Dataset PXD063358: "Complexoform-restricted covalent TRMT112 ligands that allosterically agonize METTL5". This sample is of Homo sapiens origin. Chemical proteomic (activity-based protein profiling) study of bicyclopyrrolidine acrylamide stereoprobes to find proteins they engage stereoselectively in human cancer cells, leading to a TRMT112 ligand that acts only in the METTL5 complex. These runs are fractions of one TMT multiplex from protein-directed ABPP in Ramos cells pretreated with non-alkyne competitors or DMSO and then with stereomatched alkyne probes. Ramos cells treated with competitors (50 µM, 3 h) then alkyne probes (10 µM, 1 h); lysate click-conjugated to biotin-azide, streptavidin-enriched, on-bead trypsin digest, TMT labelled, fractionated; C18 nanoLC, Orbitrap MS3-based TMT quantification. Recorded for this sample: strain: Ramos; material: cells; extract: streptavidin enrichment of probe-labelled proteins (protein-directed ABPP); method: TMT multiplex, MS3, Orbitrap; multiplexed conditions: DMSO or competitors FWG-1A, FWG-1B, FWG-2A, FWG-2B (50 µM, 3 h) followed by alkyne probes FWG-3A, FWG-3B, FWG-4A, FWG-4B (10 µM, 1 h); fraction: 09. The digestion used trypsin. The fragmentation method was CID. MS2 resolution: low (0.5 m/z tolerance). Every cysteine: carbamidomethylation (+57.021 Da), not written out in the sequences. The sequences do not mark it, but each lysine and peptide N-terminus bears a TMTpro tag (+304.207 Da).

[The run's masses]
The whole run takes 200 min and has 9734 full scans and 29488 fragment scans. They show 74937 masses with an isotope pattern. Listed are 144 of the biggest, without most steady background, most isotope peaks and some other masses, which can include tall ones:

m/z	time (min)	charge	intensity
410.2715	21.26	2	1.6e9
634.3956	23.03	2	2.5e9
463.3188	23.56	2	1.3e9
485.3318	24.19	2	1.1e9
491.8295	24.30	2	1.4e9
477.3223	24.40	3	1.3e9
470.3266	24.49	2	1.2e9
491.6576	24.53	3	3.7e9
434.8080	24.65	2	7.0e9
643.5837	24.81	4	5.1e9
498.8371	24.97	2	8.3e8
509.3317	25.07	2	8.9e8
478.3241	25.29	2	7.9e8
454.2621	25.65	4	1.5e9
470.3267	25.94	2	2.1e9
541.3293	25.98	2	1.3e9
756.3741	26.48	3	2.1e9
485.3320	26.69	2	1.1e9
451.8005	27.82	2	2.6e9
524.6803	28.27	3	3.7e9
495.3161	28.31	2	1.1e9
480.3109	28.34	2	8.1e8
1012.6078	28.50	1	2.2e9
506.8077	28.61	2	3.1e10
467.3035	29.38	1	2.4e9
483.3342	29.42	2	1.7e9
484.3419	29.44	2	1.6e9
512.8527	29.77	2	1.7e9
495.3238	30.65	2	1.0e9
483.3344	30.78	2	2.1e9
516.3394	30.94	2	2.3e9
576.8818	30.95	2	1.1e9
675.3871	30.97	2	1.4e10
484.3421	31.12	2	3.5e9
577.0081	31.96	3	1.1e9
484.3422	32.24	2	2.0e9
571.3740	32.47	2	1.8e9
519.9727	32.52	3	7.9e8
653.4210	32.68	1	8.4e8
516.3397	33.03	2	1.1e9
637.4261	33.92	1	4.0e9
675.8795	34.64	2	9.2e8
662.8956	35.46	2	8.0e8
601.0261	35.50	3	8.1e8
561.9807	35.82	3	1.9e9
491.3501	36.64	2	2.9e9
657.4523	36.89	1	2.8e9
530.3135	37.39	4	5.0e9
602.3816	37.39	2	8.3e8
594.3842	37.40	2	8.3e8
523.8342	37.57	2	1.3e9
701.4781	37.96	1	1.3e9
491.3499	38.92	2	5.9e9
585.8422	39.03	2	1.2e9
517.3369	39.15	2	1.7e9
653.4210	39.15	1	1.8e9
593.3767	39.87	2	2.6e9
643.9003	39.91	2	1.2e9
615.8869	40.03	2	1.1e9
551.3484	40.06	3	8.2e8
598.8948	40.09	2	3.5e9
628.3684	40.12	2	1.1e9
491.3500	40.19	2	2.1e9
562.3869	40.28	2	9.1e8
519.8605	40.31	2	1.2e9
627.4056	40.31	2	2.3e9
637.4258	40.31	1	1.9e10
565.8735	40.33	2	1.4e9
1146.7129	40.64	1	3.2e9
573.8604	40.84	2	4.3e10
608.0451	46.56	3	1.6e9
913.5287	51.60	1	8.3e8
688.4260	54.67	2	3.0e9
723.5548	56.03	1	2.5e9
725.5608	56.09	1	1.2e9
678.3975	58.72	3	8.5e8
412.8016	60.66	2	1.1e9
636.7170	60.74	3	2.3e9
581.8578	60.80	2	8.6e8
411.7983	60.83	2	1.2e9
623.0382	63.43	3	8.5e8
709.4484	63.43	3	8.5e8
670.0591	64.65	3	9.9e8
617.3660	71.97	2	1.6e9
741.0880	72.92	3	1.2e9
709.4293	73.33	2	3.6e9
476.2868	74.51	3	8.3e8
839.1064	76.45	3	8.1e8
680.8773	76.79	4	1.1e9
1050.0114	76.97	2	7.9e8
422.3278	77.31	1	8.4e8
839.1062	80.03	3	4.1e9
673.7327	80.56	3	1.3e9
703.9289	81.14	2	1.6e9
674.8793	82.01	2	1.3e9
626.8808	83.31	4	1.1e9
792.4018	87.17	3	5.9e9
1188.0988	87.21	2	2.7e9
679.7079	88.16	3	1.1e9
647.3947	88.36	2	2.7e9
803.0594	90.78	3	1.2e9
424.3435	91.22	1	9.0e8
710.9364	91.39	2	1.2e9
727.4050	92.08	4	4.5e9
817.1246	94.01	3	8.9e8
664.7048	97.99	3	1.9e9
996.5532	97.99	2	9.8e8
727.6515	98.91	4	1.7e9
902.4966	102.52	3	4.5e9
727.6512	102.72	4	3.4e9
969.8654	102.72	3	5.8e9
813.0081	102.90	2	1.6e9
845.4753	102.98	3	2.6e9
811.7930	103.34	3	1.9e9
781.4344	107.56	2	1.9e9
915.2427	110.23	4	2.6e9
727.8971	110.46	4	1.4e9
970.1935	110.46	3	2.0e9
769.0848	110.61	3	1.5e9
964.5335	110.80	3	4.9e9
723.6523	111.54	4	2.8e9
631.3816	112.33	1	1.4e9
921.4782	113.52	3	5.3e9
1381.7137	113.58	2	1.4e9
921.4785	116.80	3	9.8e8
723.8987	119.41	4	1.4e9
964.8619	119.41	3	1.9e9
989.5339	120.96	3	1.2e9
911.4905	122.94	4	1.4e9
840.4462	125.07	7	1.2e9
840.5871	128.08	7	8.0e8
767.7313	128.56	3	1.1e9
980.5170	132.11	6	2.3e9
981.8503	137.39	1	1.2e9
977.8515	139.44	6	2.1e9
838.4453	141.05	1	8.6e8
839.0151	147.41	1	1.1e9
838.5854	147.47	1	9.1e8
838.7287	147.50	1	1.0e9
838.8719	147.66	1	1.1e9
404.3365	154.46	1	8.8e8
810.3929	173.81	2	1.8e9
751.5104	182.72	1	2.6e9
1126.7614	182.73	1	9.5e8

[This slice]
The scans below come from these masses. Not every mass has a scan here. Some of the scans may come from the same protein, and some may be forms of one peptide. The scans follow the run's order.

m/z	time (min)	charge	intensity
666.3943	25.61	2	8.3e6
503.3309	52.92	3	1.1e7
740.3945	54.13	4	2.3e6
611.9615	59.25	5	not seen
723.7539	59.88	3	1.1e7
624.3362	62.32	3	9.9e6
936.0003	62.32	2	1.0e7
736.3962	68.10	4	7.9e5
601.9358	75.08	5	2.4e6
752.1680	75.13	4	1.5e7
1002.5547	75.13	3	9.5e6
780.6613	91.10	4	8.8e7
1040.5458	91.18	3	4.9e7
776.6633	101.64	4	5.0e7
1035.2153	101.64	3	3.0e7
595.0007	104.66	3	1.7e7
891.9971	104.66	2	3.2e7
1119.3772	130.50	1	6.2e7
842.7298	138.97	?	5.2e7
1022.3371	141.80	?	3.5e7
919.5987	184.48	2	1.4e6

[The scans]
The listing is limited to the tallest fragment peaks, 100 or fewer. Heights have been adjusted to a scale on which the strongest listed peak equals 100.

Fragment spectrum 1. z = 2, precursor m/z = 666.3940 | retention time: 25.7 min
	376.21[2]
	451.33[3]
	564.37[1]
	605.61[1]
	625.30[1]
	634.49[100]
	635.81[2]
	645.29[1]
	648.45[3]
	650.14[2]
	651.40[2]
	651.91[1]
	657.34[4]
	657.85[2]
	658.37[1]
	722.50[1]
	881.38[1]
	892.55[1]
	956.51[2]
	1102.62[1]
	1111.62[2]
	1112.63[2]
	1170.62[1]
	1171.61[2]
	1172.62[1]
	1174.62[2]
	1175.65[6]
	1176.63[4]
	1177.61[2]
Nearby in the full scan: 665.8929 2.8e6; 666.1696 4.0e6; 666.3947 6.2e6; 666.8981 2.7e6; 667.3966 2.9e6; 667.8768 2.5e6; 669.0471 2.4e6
Putative IDs:
- ASM(ox)ASLK	98%
Source protein: La-related protein 7 (LARP7, Q4G0J3)
Matched peaks: {"451.33": "y(1)", "564.37": "y(2)", "634.49": "y(3)-NH3", "651.40": "y(3)", "657.34": "parent-H2O 2+"}

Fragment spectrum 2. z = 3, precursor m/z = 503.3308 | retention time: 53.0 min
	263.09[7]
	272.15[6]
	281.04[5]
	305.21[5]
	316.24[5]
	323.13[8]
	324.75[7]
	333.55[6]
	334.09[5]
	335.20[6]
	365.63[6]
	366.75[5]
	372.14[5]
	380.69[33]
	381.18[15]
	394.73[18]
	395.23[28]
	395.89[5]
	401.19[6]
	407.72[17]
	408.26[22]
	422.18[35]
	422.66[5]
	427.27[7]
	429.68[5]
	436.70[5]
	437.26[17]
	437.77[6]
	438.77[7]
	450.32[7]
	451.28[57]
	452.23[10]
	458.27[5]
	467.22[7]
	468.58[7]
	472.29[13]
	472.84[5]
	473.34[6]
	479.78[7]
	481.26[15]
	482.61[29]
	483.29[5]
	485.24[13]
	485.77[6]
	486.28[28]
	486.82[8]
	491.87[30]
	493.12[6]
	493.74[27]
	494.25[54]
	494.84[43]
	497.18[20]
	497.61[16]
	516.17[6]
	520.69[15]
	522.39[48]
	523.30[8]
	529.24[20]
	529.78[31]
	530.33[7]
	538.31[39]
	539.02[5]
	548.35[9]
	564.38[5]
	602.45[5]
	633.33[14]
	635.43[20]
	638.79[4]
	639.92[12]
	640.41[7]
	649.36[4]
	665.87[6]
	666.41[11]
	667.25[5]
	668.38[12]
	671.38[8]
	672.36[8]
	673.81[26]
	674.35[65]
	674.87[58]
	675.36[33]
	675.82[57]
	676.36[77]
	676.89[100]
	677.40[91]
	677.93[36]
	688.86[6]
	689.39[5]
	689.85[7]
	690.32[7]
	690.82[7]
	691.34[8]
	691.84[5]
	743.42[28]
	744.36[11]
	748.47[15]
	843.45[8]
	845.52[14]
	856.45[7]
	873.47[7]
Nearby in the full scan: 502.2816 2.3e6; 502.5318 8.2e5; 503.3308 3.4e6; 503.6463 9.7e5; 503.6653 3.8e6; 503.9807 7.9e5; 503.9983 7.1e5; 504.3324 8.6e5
Putative IDs:
- RGLEILAK	98%
Source protein: NEDD8 ultimate buster 1 (NUB1, Q9Y5A7)
Matched peaks: {"380.69": "b(4) 2+", "437.26": "b(5) 2+", "451.28": "y(1)", "452.23": "y(1) isotope", "494.25": "b(6) 2+", "497.61": "parent-H2O 3+", "522.39": "y(2)", "523.30": "y(2) isotope", "529.78": "b(7) 2+", "635.43": "y(3)", "748.47": "y(4)", "873.47": "b(5)"}

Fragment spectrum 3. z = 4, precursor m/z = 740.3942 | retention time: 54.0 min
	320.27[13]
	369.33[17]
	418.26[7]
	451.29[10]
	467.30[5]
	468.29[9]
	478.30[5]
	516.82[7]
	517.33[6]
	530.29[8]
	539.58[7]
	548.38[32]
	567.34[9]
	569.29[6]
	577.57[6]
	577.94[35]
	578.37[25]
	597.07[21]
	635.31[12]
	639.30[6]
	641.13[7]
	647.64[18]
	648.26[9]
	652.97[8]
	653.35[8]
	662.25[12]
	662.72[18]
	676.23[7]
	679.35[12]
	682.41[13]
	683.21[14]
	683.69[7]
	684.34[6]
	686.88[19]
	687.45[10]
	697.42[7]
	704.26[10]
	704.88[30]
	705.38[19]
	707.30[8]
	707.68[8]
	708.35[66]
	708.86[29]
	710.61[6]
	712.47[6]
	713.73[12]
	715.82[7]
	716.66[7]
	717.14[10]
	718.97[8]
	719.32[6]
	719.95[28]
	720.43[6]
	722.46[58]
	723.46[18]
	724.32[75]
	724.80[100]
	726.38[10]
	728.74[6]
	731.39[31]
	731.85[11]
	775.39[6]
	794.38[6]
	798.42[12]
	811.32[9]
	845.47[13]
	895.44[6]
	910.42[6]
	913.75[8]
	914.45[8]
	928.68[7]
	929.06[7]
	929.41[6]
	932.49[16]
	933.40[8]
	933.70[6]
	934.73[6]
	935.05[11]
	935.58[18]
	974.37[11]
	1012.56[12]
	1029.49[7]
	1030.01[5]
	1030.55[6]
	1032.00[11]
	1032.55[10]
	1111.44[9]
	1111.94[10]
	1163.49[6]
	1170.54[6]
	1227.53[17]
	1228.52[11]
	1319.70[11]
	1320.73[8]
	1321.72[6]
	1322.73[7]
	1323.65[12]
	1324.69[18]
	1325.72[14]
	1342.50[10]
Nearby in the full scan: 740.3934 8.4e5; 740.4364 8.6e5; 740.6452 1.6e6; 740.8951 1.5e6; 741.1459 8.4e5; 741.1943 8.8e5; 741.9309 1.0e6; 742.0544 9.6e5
Putative IDs:
- KPVVTFQAHDGPVYSM(ox)VSTDR	99%
Source protein: THO complex subunit 6 (THOC6, Q86W42)
Matched peaks: {"369.33": "b(1) 2+", "467.30": "b(3) 2+", "478.30": "y(4)", "567.34": "b(5) 2+", "662.72": "b(13) 3+ or y(12)-H2O 2+", "704.88": "b(7) 2+", "707.30": "y(6)-NH3", "724.32": "y(6)", "731.39": "y(13)-H2O 2+ or b(8)-H2O 2+", "794.38": "y(7)-NH3", "811.32": "y(7)", "913.75": "y(16) 2+", "974.37": "y(8)", "1032.55": "b(4)", "1111.94": "y(20) 2+", "1170.54": "y(10)", "1227.53": "y(11)", "1228.52": "y(11) isotope", "1342.50": "y(12)"}

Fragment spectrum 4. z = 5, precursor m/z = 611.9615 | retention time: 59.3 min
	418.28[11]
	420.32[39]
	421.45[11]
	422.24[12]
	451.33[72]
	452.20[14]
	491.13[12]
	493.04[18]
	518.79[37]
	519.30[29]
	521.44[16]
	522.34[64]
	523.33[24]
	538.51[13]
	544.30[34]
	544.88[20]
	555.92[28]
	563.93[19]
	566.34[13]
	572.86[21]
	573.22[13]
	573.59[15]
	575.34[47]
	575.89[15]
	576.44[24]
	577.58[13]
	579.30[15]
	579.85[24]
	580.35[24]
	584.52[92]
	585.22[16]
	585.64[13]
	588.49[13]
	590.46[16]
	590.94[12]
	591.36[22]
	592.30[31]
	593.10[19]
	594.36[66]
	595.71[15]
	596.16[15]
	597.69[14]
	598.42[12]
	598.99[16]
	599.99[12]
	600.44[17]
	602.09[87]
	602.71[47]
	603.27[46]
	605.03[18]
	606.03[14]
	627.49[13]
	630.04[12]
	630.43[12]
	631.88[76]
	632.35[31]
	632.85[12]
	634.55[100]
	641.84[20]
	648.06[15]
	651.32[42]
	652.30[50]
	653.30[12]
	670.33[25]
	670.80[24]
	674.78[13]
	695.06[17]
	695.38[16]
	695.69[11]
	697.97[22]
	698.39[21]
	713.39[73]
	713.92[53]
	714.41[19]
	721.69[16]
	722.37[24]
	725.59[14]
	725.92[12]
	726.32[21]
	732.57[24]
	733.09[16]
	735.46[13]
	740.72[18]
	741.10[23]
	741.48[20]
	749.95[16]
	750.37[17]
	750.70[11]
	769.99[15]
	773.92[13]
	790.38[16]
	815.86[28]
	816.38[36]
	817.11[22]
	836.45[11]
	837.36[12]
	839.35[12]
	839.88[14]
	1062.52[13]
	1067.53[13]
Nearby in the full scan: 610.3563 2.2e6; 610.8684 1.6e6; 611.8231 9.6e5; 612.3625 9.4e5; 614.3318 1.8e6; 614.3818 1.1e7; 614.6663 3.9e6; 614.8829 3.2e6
Putative IDs:
- IKADIIYPGHGPVIHNAEAK	99%
Source protein: Endoribonuclease LACTB2 (LACTB2, Q53H82)
Matched peaks: {"418.28": "b(1)", "451.33": "y(1)", "452.20": "y(1) isotope", "518.79": "b(4) 2+", "522.34": "y(2)", "523.33": "y(2) isotope", "544.30": "y(13) 3+ or y(7) 2+", "575.34": "b(5) 2+", "592.30": "b(11) 3+", "631.88": "b(6) 2+", "651.32": "y(3)", "670.33": "y(10) 2+", "713.39": "b(7) 2+", "722.37": "y(4)", "816.38": "y(13) 2+", "836.45": "y(5)"}

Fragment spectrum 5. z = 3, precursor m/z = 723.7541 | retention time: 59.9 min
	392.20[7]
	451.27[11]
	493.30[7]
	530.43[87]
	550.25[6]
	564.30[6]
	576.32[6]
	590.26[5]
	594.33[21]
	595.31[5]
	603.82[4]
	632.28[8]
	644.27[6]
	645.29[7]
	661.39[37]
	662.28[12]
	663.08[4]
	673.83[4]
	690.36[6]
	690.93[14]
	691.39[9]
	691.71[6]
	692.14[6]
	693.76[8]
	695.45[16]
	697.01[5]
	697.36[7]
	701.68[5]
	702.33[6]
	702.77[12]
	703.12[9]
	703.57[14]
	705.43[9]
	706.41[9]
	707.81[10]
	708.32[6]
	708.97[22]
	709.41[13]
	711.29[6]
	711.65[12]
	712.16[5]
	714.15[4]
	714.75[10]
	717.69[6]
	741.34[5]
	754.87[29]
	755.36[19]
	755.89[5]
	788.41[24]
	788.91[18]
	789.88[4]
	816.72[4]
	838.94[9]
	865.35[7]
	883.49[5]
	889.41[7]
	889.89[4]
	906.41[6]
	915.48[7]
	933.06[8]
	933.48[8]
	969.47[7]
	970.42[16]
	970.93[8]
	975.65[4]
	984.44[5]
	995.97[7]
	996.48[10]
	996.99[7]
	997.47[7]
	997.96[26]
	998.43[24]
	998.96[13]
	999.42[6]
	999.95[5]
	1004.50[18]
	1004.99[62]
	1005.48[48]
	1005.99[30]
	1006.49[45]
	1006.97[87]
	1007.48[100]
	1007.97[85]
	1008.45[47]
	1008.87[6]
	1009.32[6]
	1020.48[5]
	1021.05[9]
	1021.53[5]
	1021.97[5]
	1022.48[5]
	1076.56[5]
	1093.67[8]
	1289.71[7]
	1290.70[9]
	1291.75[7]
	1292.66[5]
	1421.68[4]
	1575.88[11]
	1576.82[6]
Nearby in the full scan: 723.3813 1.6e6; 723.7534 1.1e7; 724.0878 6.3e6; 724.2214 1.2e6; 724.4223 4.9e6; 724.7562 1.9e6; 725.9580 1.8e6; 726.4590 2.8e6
Putative IDs:
- STTPGGTGIKPFLER	99%
Source protein: Anillin (ANLN, Q9NQW6)
Matched peaks: {"392.20": "b(1)", "493.30": "b(2)", "564.30": "y(4)", "576.32": "b(3)-H2O", "594.33": "b(3)", "595.31": "b(3) isotope", "603.82": "y(7) 2+", "632.28": "y(8) 2+", "661.39": "y(5)", "662.28": "y(5) isotope", "691.39": "b(4)", "711.65": "y(10) 2+", "754.87": "b(10) 2+", "788.41": "y(12) 2+", "838.94": "y(13) 2+", "906.41": "b(7)", "933.48": "b(13) 2+", "997.96": "b(14) 2+", "1076.56": "b(9)", "1093.67": "y(6)", "1575.88": "y(12)", "1576.82": "y(12) isotope"}

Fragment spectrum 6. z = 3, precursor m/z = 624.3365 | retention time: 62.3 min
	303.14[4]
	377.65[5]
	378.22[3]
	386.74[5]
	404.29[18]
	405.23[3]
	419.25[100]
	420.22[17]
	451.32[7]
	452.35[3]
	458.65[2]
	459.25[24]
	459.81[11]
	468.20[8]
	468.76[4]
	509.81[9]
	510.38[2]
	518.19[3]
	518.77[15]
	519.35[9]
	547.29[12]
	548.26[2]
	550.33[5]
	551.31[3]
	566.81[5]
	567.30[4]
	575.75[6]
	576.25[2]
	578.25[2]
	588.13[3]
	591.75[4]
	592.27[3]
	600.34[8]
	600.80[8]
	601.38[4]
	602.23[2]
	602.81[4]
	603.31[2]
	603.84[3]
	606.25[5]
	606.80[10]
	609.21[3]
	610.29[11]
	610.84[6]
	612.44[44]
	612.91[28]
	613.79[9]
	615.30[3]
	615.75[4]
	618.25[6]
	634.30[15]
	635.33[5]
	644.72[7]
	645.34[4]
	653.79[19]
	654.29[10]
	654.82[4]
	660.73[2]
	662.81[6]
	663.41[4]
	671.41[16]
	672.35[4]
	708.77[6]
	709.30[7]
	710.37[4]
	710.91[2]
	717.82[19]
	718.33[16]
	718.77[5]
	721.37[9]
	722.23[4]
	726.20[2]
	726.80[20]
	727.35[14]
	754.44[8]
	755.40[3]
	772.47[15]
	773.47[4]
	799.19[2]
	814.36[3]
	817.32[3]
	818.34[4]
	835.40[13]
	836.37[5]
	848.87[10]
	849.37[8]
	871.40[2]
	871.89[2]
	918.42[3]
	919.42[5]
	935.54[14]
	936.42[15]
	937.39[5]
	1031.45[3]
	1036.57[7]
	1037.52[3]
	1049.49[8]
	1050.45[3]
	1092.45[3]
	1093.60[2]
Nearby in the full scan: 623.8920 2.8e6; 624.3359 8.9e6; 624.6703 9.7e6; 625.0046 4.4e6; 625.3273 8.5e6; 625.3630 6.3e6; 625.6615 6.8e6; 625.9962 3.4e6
Putative IDs:
- VPVATYTNSSQPFR	99%
Source protein: DNA polymerase delta subunit 2 (POLD2, P49005)
Matched peaks: {"404.29": "b(1)", "405.23": "b(1) isotope", "419.25": "y(3)", "420.22": "y(3) isotope", "509.81": "b(7)-H2O 2+", "518.77": "b(7) 2+", "547.29": "y(4)", "548.26": "y(4) isotope", "600.34": "b(3)", "600.80": "y(10) 2+", "610.29": "b(9)-H2O 2+", "634.30": "y(5)", "635.33": "y(5) isotope", "671.41": "b(4)", "672.35": "b(4) isotope", "717.82": "b(11)-H2O 2+", "721.37": "y(6)", "722.23": "y(6) isotope", "726.80": "b(11) 2+", "754.44": "b(5)-H2O", "755.40": "b(5)-H2O isotope", "772.47": "b(5)", "773.47": "b(5) isotope", "835.40": "y(7)", "836.37": "y(7) isotope", "848.87": "b(13) 2+", "935.54": "b(6)", "936.42": "y(8)", "937.39": "y(8) isotope", "1036.57": "b(7)", "1037.52": "b(7) isotope"}

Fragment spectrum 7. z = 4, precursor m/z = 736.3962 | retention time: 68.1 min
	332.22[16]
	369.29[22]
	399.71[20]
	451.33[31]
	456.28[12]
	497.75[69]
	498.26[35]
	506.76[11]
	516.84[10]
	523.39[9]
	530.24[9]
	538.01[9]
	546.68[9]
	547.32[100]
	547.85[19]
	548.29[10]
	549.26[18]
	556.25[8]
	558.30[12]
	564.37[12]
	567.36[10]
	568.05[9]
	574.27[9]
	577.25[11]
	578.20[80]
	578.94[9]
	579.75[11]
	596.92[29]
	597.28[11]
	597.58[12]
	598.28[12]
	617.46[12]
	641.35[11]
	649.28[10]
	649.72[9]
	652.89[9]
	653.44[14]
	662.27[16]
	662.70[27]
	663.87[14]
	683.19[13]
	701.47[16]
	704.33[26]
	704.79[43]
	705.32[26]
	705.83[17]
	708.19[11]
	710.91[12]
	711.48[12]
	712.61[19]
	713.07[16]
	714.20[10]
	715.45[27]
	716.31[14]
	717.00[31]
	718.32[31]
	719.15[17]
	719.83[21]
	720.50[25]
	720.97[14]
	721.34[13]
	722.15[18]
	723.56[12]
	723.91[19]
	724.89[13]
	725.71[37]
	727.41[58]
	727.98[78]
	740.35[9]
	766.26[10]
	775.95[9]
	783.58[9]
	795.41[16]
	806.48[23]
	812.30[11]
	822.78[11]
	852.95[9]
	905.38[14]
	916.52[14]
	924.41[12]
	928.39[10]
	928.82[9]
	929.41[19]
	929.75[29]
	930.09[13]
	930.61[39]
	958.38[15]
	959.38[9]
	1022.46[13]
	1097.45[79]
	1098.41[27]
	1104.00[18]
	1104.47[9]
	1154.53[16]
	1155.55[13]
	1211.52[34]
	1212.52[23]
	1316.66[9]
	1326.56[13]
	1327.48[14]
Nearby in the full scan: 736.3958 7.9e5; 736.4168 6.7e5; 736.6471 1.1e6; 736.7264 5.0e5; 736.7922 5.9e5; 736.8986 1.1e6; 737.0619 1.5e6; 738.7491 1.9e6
Relative to scan 3, the neutral mass is about 15.99 Da lighter. Shared peaks include that scan's b(1) 2+ and b(7) 2+. Moved by the same mass: scan 3's y(6) to 708.19, y(7) to 795.41, y(8) to 958.38, y(10) to 1154.53, y(11) to 1211.52.
Putative IDs:
- KPVVTFQAHDGPVYSMVSTDR	99%
Source protein: THO complex subunit 6 (THOC6, Q86W42)
Matched peaks: {"369.29": "b(1) 2+", "577.25": "y(5)", "578.20": "y(10) 2+ or b(10) 3+", "704.79": "b(7) 2+", "708.19": "y(6)", "717.00": "b(14) 3+", "795.41": "y(7)", "806.48": "a(2)", "905.38": "y(16) 2+", "958.38": "y(8)", "959.38": "y(8) isotope", "1154.53": "y(10)", "1155.55": "y(10) isotope", "1211.52": "y(11)", "1212.52": "y(11) isotope", "1326.56": "y(12)", "1327.48": "b(19) 2+"}

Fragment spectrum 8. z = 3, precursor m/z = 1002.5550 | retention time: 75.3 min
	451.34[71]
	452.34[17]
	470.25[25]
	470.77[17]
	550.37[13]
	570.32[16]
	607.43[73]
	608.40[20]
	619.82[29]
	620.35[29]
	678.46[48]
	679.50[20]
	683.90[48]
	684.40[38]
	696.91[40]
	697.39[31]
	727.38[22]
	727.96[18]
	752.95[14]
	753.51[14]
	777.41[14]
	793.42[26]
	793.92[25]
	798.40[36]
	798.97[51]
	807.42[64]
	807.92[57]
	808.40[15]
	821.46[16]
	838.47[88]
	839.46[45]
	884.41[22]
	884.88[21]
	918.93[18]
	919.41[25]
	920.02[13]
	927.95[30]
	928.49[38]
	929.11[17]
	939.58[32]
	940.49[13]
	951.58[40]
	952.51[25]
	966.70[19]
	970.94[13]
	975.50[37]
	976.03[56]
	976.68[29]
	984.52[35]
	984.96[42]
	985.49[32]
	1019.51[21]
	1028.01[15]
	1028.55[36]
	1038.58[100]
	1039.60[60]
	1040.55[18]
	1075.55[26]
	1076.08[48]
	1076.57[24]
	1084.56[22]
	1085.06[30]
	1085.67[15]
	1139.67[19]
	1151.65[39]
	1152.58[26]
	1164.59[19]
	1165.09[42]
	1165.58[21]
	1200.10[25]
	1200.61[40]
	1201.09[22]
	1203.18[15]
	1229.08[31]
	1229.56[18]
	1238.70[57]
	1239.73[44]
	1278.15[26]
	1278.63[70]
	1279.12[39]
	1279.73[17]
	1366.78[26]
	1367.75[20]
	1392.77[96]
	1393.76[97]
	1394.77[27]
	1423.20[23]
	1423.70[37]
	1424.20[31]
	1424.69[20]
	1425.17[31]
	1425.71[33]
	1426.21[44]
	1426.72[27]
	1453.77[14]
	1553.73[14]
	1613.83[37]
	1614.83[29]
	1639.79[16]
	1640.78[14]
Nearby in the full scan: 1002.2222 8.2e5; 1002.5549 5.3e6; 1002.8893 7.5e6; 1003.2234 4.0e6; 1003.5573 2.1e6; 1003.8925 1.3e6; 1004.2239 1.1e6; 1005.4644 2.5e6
Putative IDs:
- SKDSLVQSCPGSLSLCAGVK	99%
Source protein: Serine/arginine repetitive matrix protein 2 (SRRM2, Q9UQ35)
Matched peaks: {"451.34": "y(1)", "452.34": "y(1) isotope", "470.25": "b(3) 2+", "550.37": "y(2)", "570.32": "b(5) 2+", "607.43": "y(3)", "608.40": "y(3) isotope", "619.82": "y(9) 2+ or b(6) 2+", "678.46": "y(4)", "679.50": "y(4) isotope", "683.90": "b(7) 2+", "696.91": "y(11) 2+", "727.38": "b(8) 2+", "821.46": "y(5)-NH3", "838.47": "y(5)", "839.46": "y(5) isotope", "884.41": "y(14) 2+ or b(11) 2+", "928.49": "b(12) 2+", "939.58": "b(3)", "940.49": "b(3) isotope", "951.58": "y(6)", "952.51": "y(6) isotope", "984.96": "b(13) 2+", "1028.55": "b(14) 2+", "1038.58": "y(7)", "1039.60": "y(7) isotope", "1075.55": "b(15)-H2O 2+", "1085.06": "b(15) 2+", "1139.67": "b(5)", "1151.65": "y(8)", "1152.58": "y(8) isotope", "1165.09": "b(16) 2+", "1200.61": "b(17) 2+", "1229.08": "b(18) 2+", "1238.70": "y(9)", "1239.73": "y(9) isotope", "1278.63": "b(19) 2+", "1366.78": "b(7)", "1367.75": "b(7) isotope", "1392.77": "y(11)", "1393.76": "y(11) isotope", "1453.77": "b(8)", "1613.83": "b(9)", "1614.83": "b(9) isotope", "1639.79": "y(13)", "1640.78": "y(13) isotope"}

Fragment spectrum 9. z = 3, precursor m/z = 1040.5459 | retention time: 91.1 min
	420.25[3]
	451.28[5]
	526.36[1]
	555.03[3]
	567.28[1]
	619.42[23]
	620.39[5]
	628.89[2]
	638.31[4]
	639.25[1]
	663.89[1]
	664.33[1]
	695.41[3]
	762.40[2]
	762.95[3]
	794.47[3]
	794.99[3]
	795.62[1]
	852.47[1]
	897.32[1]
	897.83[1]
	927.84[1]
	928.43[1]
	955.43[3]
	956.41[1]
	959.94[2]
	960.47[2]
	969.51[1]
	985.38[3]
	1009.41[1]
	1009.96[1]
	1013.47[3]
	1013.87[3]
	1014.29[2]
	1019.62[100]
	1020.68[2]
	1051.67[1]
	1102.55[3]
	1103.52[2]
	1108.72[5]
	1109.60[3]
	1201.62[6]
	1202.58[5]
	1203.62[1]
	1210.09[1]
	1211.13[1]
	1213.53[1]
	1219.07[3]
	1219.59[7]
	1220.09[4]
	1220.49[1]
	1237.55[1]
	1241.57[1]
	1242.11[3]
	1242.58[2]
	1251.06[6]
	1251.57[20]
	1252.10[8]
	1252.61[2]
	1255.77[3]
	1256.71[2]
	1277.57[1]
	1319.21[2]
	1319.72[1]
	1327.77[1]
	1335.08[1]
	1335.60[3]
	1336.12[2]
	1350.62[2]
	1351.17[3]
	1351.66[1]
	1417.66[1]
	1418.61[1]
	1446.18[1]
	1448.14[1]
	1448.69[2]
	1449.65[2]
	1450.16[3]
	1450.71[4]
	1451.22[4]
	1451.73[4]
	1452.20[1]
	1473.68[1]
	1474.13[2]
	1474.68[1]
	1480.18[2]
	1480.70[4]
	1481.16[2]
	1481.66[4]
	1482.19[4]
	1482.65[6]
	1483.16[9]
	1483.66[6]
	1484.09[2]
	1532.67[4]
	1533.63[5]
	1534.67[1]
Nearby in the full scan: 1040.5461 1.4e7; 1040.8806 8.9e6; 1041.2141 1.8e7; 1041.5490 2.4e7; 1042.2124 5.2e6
Putative IDs:
- DFAGPYFVSEDNM(ox)AFGKPAK	99%
Source protein: Transmembrane protein 222 (TMEM222, Q9H0R3)
Matched peaks: {"420.25": "b(1)", "451.28": "y(1)", "555.03": "y(5) 2+", "619.42": "y(3)", "638.31": "b(3)", "639.25": "b(3) isotope", "695.41": "b(4)", "794.47": "y(9) 2+", "955.43": "b(6)", "956.41": "b(6) isotope", "1102.55": "b(7)", "1103.52": "b(7) isotope", "1108.72": "y(5)", "1109.60": "y(5) isotope", "1201.62": "b(8)", "1202.58": "b(8) isotope", "1251.57": "b(17) 2+", "1255.77": "y(6)", "1256.71": "y(6) isotope", "1532.67": "b(11)", "1533.63": "b(11) isotope"}

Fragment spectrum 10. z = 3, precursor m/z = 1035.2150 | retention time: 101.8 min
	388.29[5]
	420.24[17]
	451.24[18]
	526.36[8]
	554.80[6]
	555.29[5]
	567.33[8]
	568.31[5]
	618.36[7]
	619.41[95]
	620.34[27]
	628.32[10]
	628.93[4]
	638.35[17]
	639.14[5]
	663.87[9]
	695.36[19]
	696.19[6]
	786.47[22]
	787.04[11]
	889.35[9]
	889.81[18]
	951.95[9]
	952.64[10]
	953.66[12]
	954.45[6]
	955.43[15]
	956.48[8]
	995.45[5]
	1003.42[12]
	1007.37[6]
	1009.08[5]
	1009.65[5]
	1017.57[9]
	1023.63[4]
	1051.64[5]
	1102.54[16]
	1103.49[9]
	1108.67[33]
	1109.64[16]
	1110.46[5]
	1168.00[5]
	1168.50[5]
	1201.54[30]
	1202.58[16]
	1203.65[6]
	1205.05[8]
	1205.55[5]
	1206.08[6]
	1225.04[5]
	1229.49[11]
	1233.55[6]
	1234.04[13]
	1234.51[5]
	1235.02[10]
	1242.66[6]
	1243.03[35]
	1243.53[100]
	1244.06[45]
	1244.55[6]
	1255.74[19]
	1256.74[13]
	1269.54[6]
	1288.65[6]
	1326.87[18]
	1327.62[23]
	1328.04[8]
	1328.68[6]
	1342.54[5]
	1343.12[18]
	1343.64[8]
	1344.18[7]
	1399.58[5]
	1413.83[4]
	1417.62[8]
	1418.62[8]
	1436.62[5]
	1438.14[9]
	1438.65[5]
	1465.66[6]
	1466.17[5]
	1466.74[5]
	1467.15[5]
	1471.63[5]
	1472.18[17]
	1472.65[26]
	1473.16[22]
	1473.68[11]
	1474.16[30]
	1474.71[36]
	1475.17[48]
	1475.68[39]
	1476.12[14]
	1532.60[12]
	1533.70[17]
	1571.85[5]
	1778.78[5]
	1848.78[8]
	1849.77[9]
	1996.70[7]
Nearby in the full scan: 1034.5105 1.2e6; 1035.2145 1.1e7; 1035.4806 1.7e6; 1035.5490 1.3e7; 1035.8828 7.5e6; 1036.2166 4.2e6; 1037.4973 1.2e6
Compared with scan 9, this peptide measures about 15.99 Da lighter. The peaks in common include that scan's b(7), b(8), b(11), y(1), y(3), y(5), y(5) 2+ and y(6). Moved by the same mass, divided by the ion's charge: scan 9's b(17) 2+ to 1243.53, y(9) 2+ to 786.47.
Putative IDs:
- DFAGPYFVSEDNMAFGKPAK	99%
Source protein: Transmembrane protein 222 (TMEM222, Q9H0R3)
Matched peaks: {"420.24": "b(1)", "451.24": "y(1)", "526.36": "y(4) 2+", "554.80": "y(5) 2+", "567.33": "b(2)", "619.41": "y(3)", "638.35": "b(3)", "663.87": "y(7) 2+", "695.36": "b(4)", "696.19": "b(4) isotope", "786.47": "y(9) 2+", "889.35": "b(13) 2+", "951.95": "y(12) 2+", "955.43": "b(6)", "956.48": "b(6) isotope", "1051.64": "y(4)", "1102.54": "b(7)", "1103.49": "b(7) isotope", "1108.67": "y(5)", "1109.64": "y(5) isotope", "1201.54": "b(8)", "1202.58": "b(8) isotope", "1205.05": "y(16) 2+", "1233.55": "y(17) 2+", "1243.53": "b(17) 2+", "1255.74": "y(6)", "1256.74": "y(6) isotope", "1288.65": "b(9)", "1326.87": "y(7)", "1327.62": "b(19) 2+", "1343.12": "y(19) 2+", "1399.58": "b(10)-H2O", "1417.62": "b(10)", "1418.62": "b(10) isotope", "1532.60": "b(11)", "1571.85": "y(9)", "1848.78": "b(14)", "1849.77": "b(14) isotope"}

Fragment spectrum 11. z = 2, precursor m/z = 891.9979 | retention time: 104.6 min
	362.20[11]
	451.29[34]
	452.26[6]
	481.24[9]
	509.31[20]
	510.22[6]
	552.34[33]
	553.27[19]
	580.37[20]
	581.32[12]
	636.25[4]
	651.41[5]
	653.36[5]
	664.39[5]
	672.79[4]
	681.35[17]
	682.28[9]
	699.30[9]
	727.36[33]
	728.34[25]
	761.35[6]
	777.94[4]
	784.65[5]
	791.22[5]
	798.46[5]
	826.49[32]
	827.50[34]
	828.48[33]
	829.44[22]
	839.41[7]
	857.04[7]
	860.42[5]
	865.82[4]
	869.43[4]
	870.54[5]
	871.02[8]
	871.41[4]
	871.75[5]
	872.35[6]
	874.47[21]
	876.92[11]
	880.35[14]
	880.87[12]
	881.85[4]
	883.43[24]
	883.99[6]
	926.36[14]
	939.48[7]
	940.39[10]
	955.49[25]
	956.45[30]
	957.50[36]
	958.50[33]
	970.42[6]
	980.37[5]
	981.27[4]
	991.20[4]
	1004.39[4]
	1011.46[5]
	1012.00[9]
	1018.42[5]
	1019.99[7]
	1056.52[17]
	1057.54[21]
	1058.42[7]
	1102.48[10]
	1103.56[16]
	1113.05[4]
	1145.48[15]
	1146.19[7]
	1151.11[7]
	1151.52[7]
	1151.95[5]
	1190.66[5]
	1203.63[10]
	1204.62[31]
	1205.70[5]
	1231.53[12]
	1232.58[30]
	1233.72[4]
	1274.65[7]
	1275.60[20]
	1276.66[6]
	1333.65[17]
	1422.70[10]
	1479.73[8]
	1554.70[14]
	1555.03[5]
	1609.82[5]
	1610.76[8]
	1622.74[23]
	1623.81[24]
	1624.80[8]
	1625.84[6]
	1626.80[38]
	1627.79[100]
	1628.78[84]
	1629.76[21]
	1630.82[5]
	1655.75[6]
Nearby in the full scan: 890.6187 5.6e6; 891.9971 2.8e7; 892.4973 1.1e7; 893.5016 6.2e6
Putative IDs:
- GFAFVEFETK	99%
Source protein: La-related protein 7 (LARP7, Q4G0J3)
Matched peaks: {"362.20": "b(1)", "451.29": "y(1)", "452.26": "y(1) isotope", "481.24": "a(2)", "509.31": "b(2)", "510.22": "b(2) isotope", "552.34": "y(2) or a(3)", "580.37": "b(3)", "664.39": "y(3)-NH3", "681.35": "y(3)", "682.28": "y(3) isotope", "699.30": "a(4)", "727.36": "b(4)", "798.46": "a(5)", "826.49": "b(5)", "828.48": "y(4)", "829.44": "y(4) isotope", "939.48": "y(5)-H2O", "940.39": "y(5)-NH3", "955.49": "b(6)", "957.50": "y(5)", "1056.52": "y(6)", "1102.48": "b(7)", "1203.63": "y(7)", "1231.53": "b(8)", "1274.65": "y(8)"}

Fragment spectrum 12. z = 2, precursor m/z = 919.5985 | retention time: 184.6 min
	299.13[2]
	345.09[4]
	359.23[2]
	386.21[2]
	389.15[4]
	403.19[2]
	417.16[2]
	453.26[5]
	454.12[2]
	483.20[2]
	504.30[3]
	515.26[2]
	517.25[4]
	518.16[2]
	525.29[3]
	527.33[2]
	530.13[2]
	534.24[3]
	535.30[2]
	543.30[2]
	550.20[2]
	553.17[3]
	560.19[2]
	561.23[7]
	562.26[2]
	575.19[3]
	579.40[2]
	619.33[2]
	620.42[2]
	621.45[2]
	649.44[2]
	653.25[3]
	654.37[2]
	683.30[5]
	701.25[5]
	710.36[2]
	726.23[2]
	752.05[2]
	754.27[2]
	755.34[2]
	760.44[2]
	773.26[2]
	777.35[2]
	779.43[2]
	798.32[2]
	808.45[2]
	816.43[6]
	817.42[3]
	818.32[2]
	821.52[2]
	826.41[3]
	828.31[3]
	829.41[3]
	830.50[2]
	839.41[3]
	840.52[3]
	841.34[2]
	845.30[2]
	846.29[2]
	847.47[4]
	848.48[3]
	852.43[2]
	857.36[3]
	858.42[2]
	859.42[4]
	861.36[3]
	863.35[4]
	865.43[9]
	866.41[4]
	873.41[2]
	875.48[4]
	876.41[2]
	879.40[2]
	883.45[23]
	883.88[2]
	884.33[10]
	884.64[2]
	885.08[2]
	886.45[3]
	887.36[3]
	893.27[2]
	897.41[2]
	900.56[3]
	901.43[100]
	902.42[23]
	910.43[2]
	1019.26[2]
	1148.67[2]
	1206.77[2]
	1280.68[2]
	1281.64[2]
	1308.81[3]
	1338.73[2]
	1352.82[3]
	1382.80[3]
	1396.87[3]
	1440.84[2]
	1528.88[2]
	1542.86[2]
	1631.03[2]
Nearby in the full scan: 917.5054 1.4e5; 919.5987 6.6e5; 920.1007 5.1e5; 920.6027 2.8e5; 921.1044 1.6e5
Putative IDs: not identified

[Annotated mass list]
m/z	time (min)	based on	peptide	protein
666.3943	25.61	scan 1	ASM(ox)ASLK	LARP7
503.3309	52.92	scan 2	RGLEILAK	NUB1
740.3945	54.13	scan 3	KPVVTFQAHDGPVYSM(ox)VSTDR	THOC6
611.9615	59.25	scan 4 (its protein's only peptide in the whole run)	IKADIIYPGHGPVIHNAEAK	LACTB2 (rests on one peptide)
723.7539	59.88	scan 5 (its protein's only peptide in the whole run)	STTPGGTGIKPFLER	ANLN (rests on one peptide)
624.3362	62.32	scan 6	VPVATYTNSSQPFR	POLD2
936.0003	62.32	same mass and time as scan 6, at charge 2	VPVATYTNSSQPFR	POLD2
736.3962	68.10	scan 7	KPVVTFQAHDGPVYSMVSTDR	THOC6
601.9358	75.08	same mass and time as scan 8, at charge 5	SKDSLVQSCPGSLSLCAGVK	SRRM2
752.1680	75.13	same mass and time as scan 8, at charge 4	SKDSLVQSCPGSLSLCAGVK	SRRM2
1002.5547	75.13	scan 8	SKDSLVQSCPGSLSLCAGVK	SRRM2
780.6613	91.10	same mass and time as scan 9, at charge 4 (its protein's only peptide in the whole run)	DFAGPYFVSEDNM(ox)AFGKPAK	TMEM222 (rests on one peptide)
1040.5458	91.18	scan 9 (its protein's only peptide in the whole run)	DFAGPYFVSEDNM(ox)AFGKPAK	TMEM222 (rests on one peptide)
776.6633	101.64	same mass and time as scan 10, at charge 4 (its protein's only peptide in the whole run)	DFAGPYFVSEDNMAFGKPAK	TMEM222 (rests on one peptide)
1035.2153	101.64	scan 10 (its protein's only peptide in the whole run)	DFAGPYFVSEDNMAFGKPAK	TMEM222 (rests on one peptide)
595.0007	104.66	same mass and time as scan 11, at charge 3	GFAFVEFETK	LARP7
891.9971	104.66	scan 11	GFAFVEFETK	LARP7
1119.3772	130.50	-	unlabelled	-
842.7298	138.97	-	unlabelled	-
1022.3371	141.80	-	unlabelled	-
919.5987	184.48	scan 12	unlabelled	-

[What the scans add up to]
- Scans 1 and 11: 2 peptides of La-related protein 7 (LARP7, Q4G0J3). These scans cover residues 167-176 and 397-403 of its 582 residues.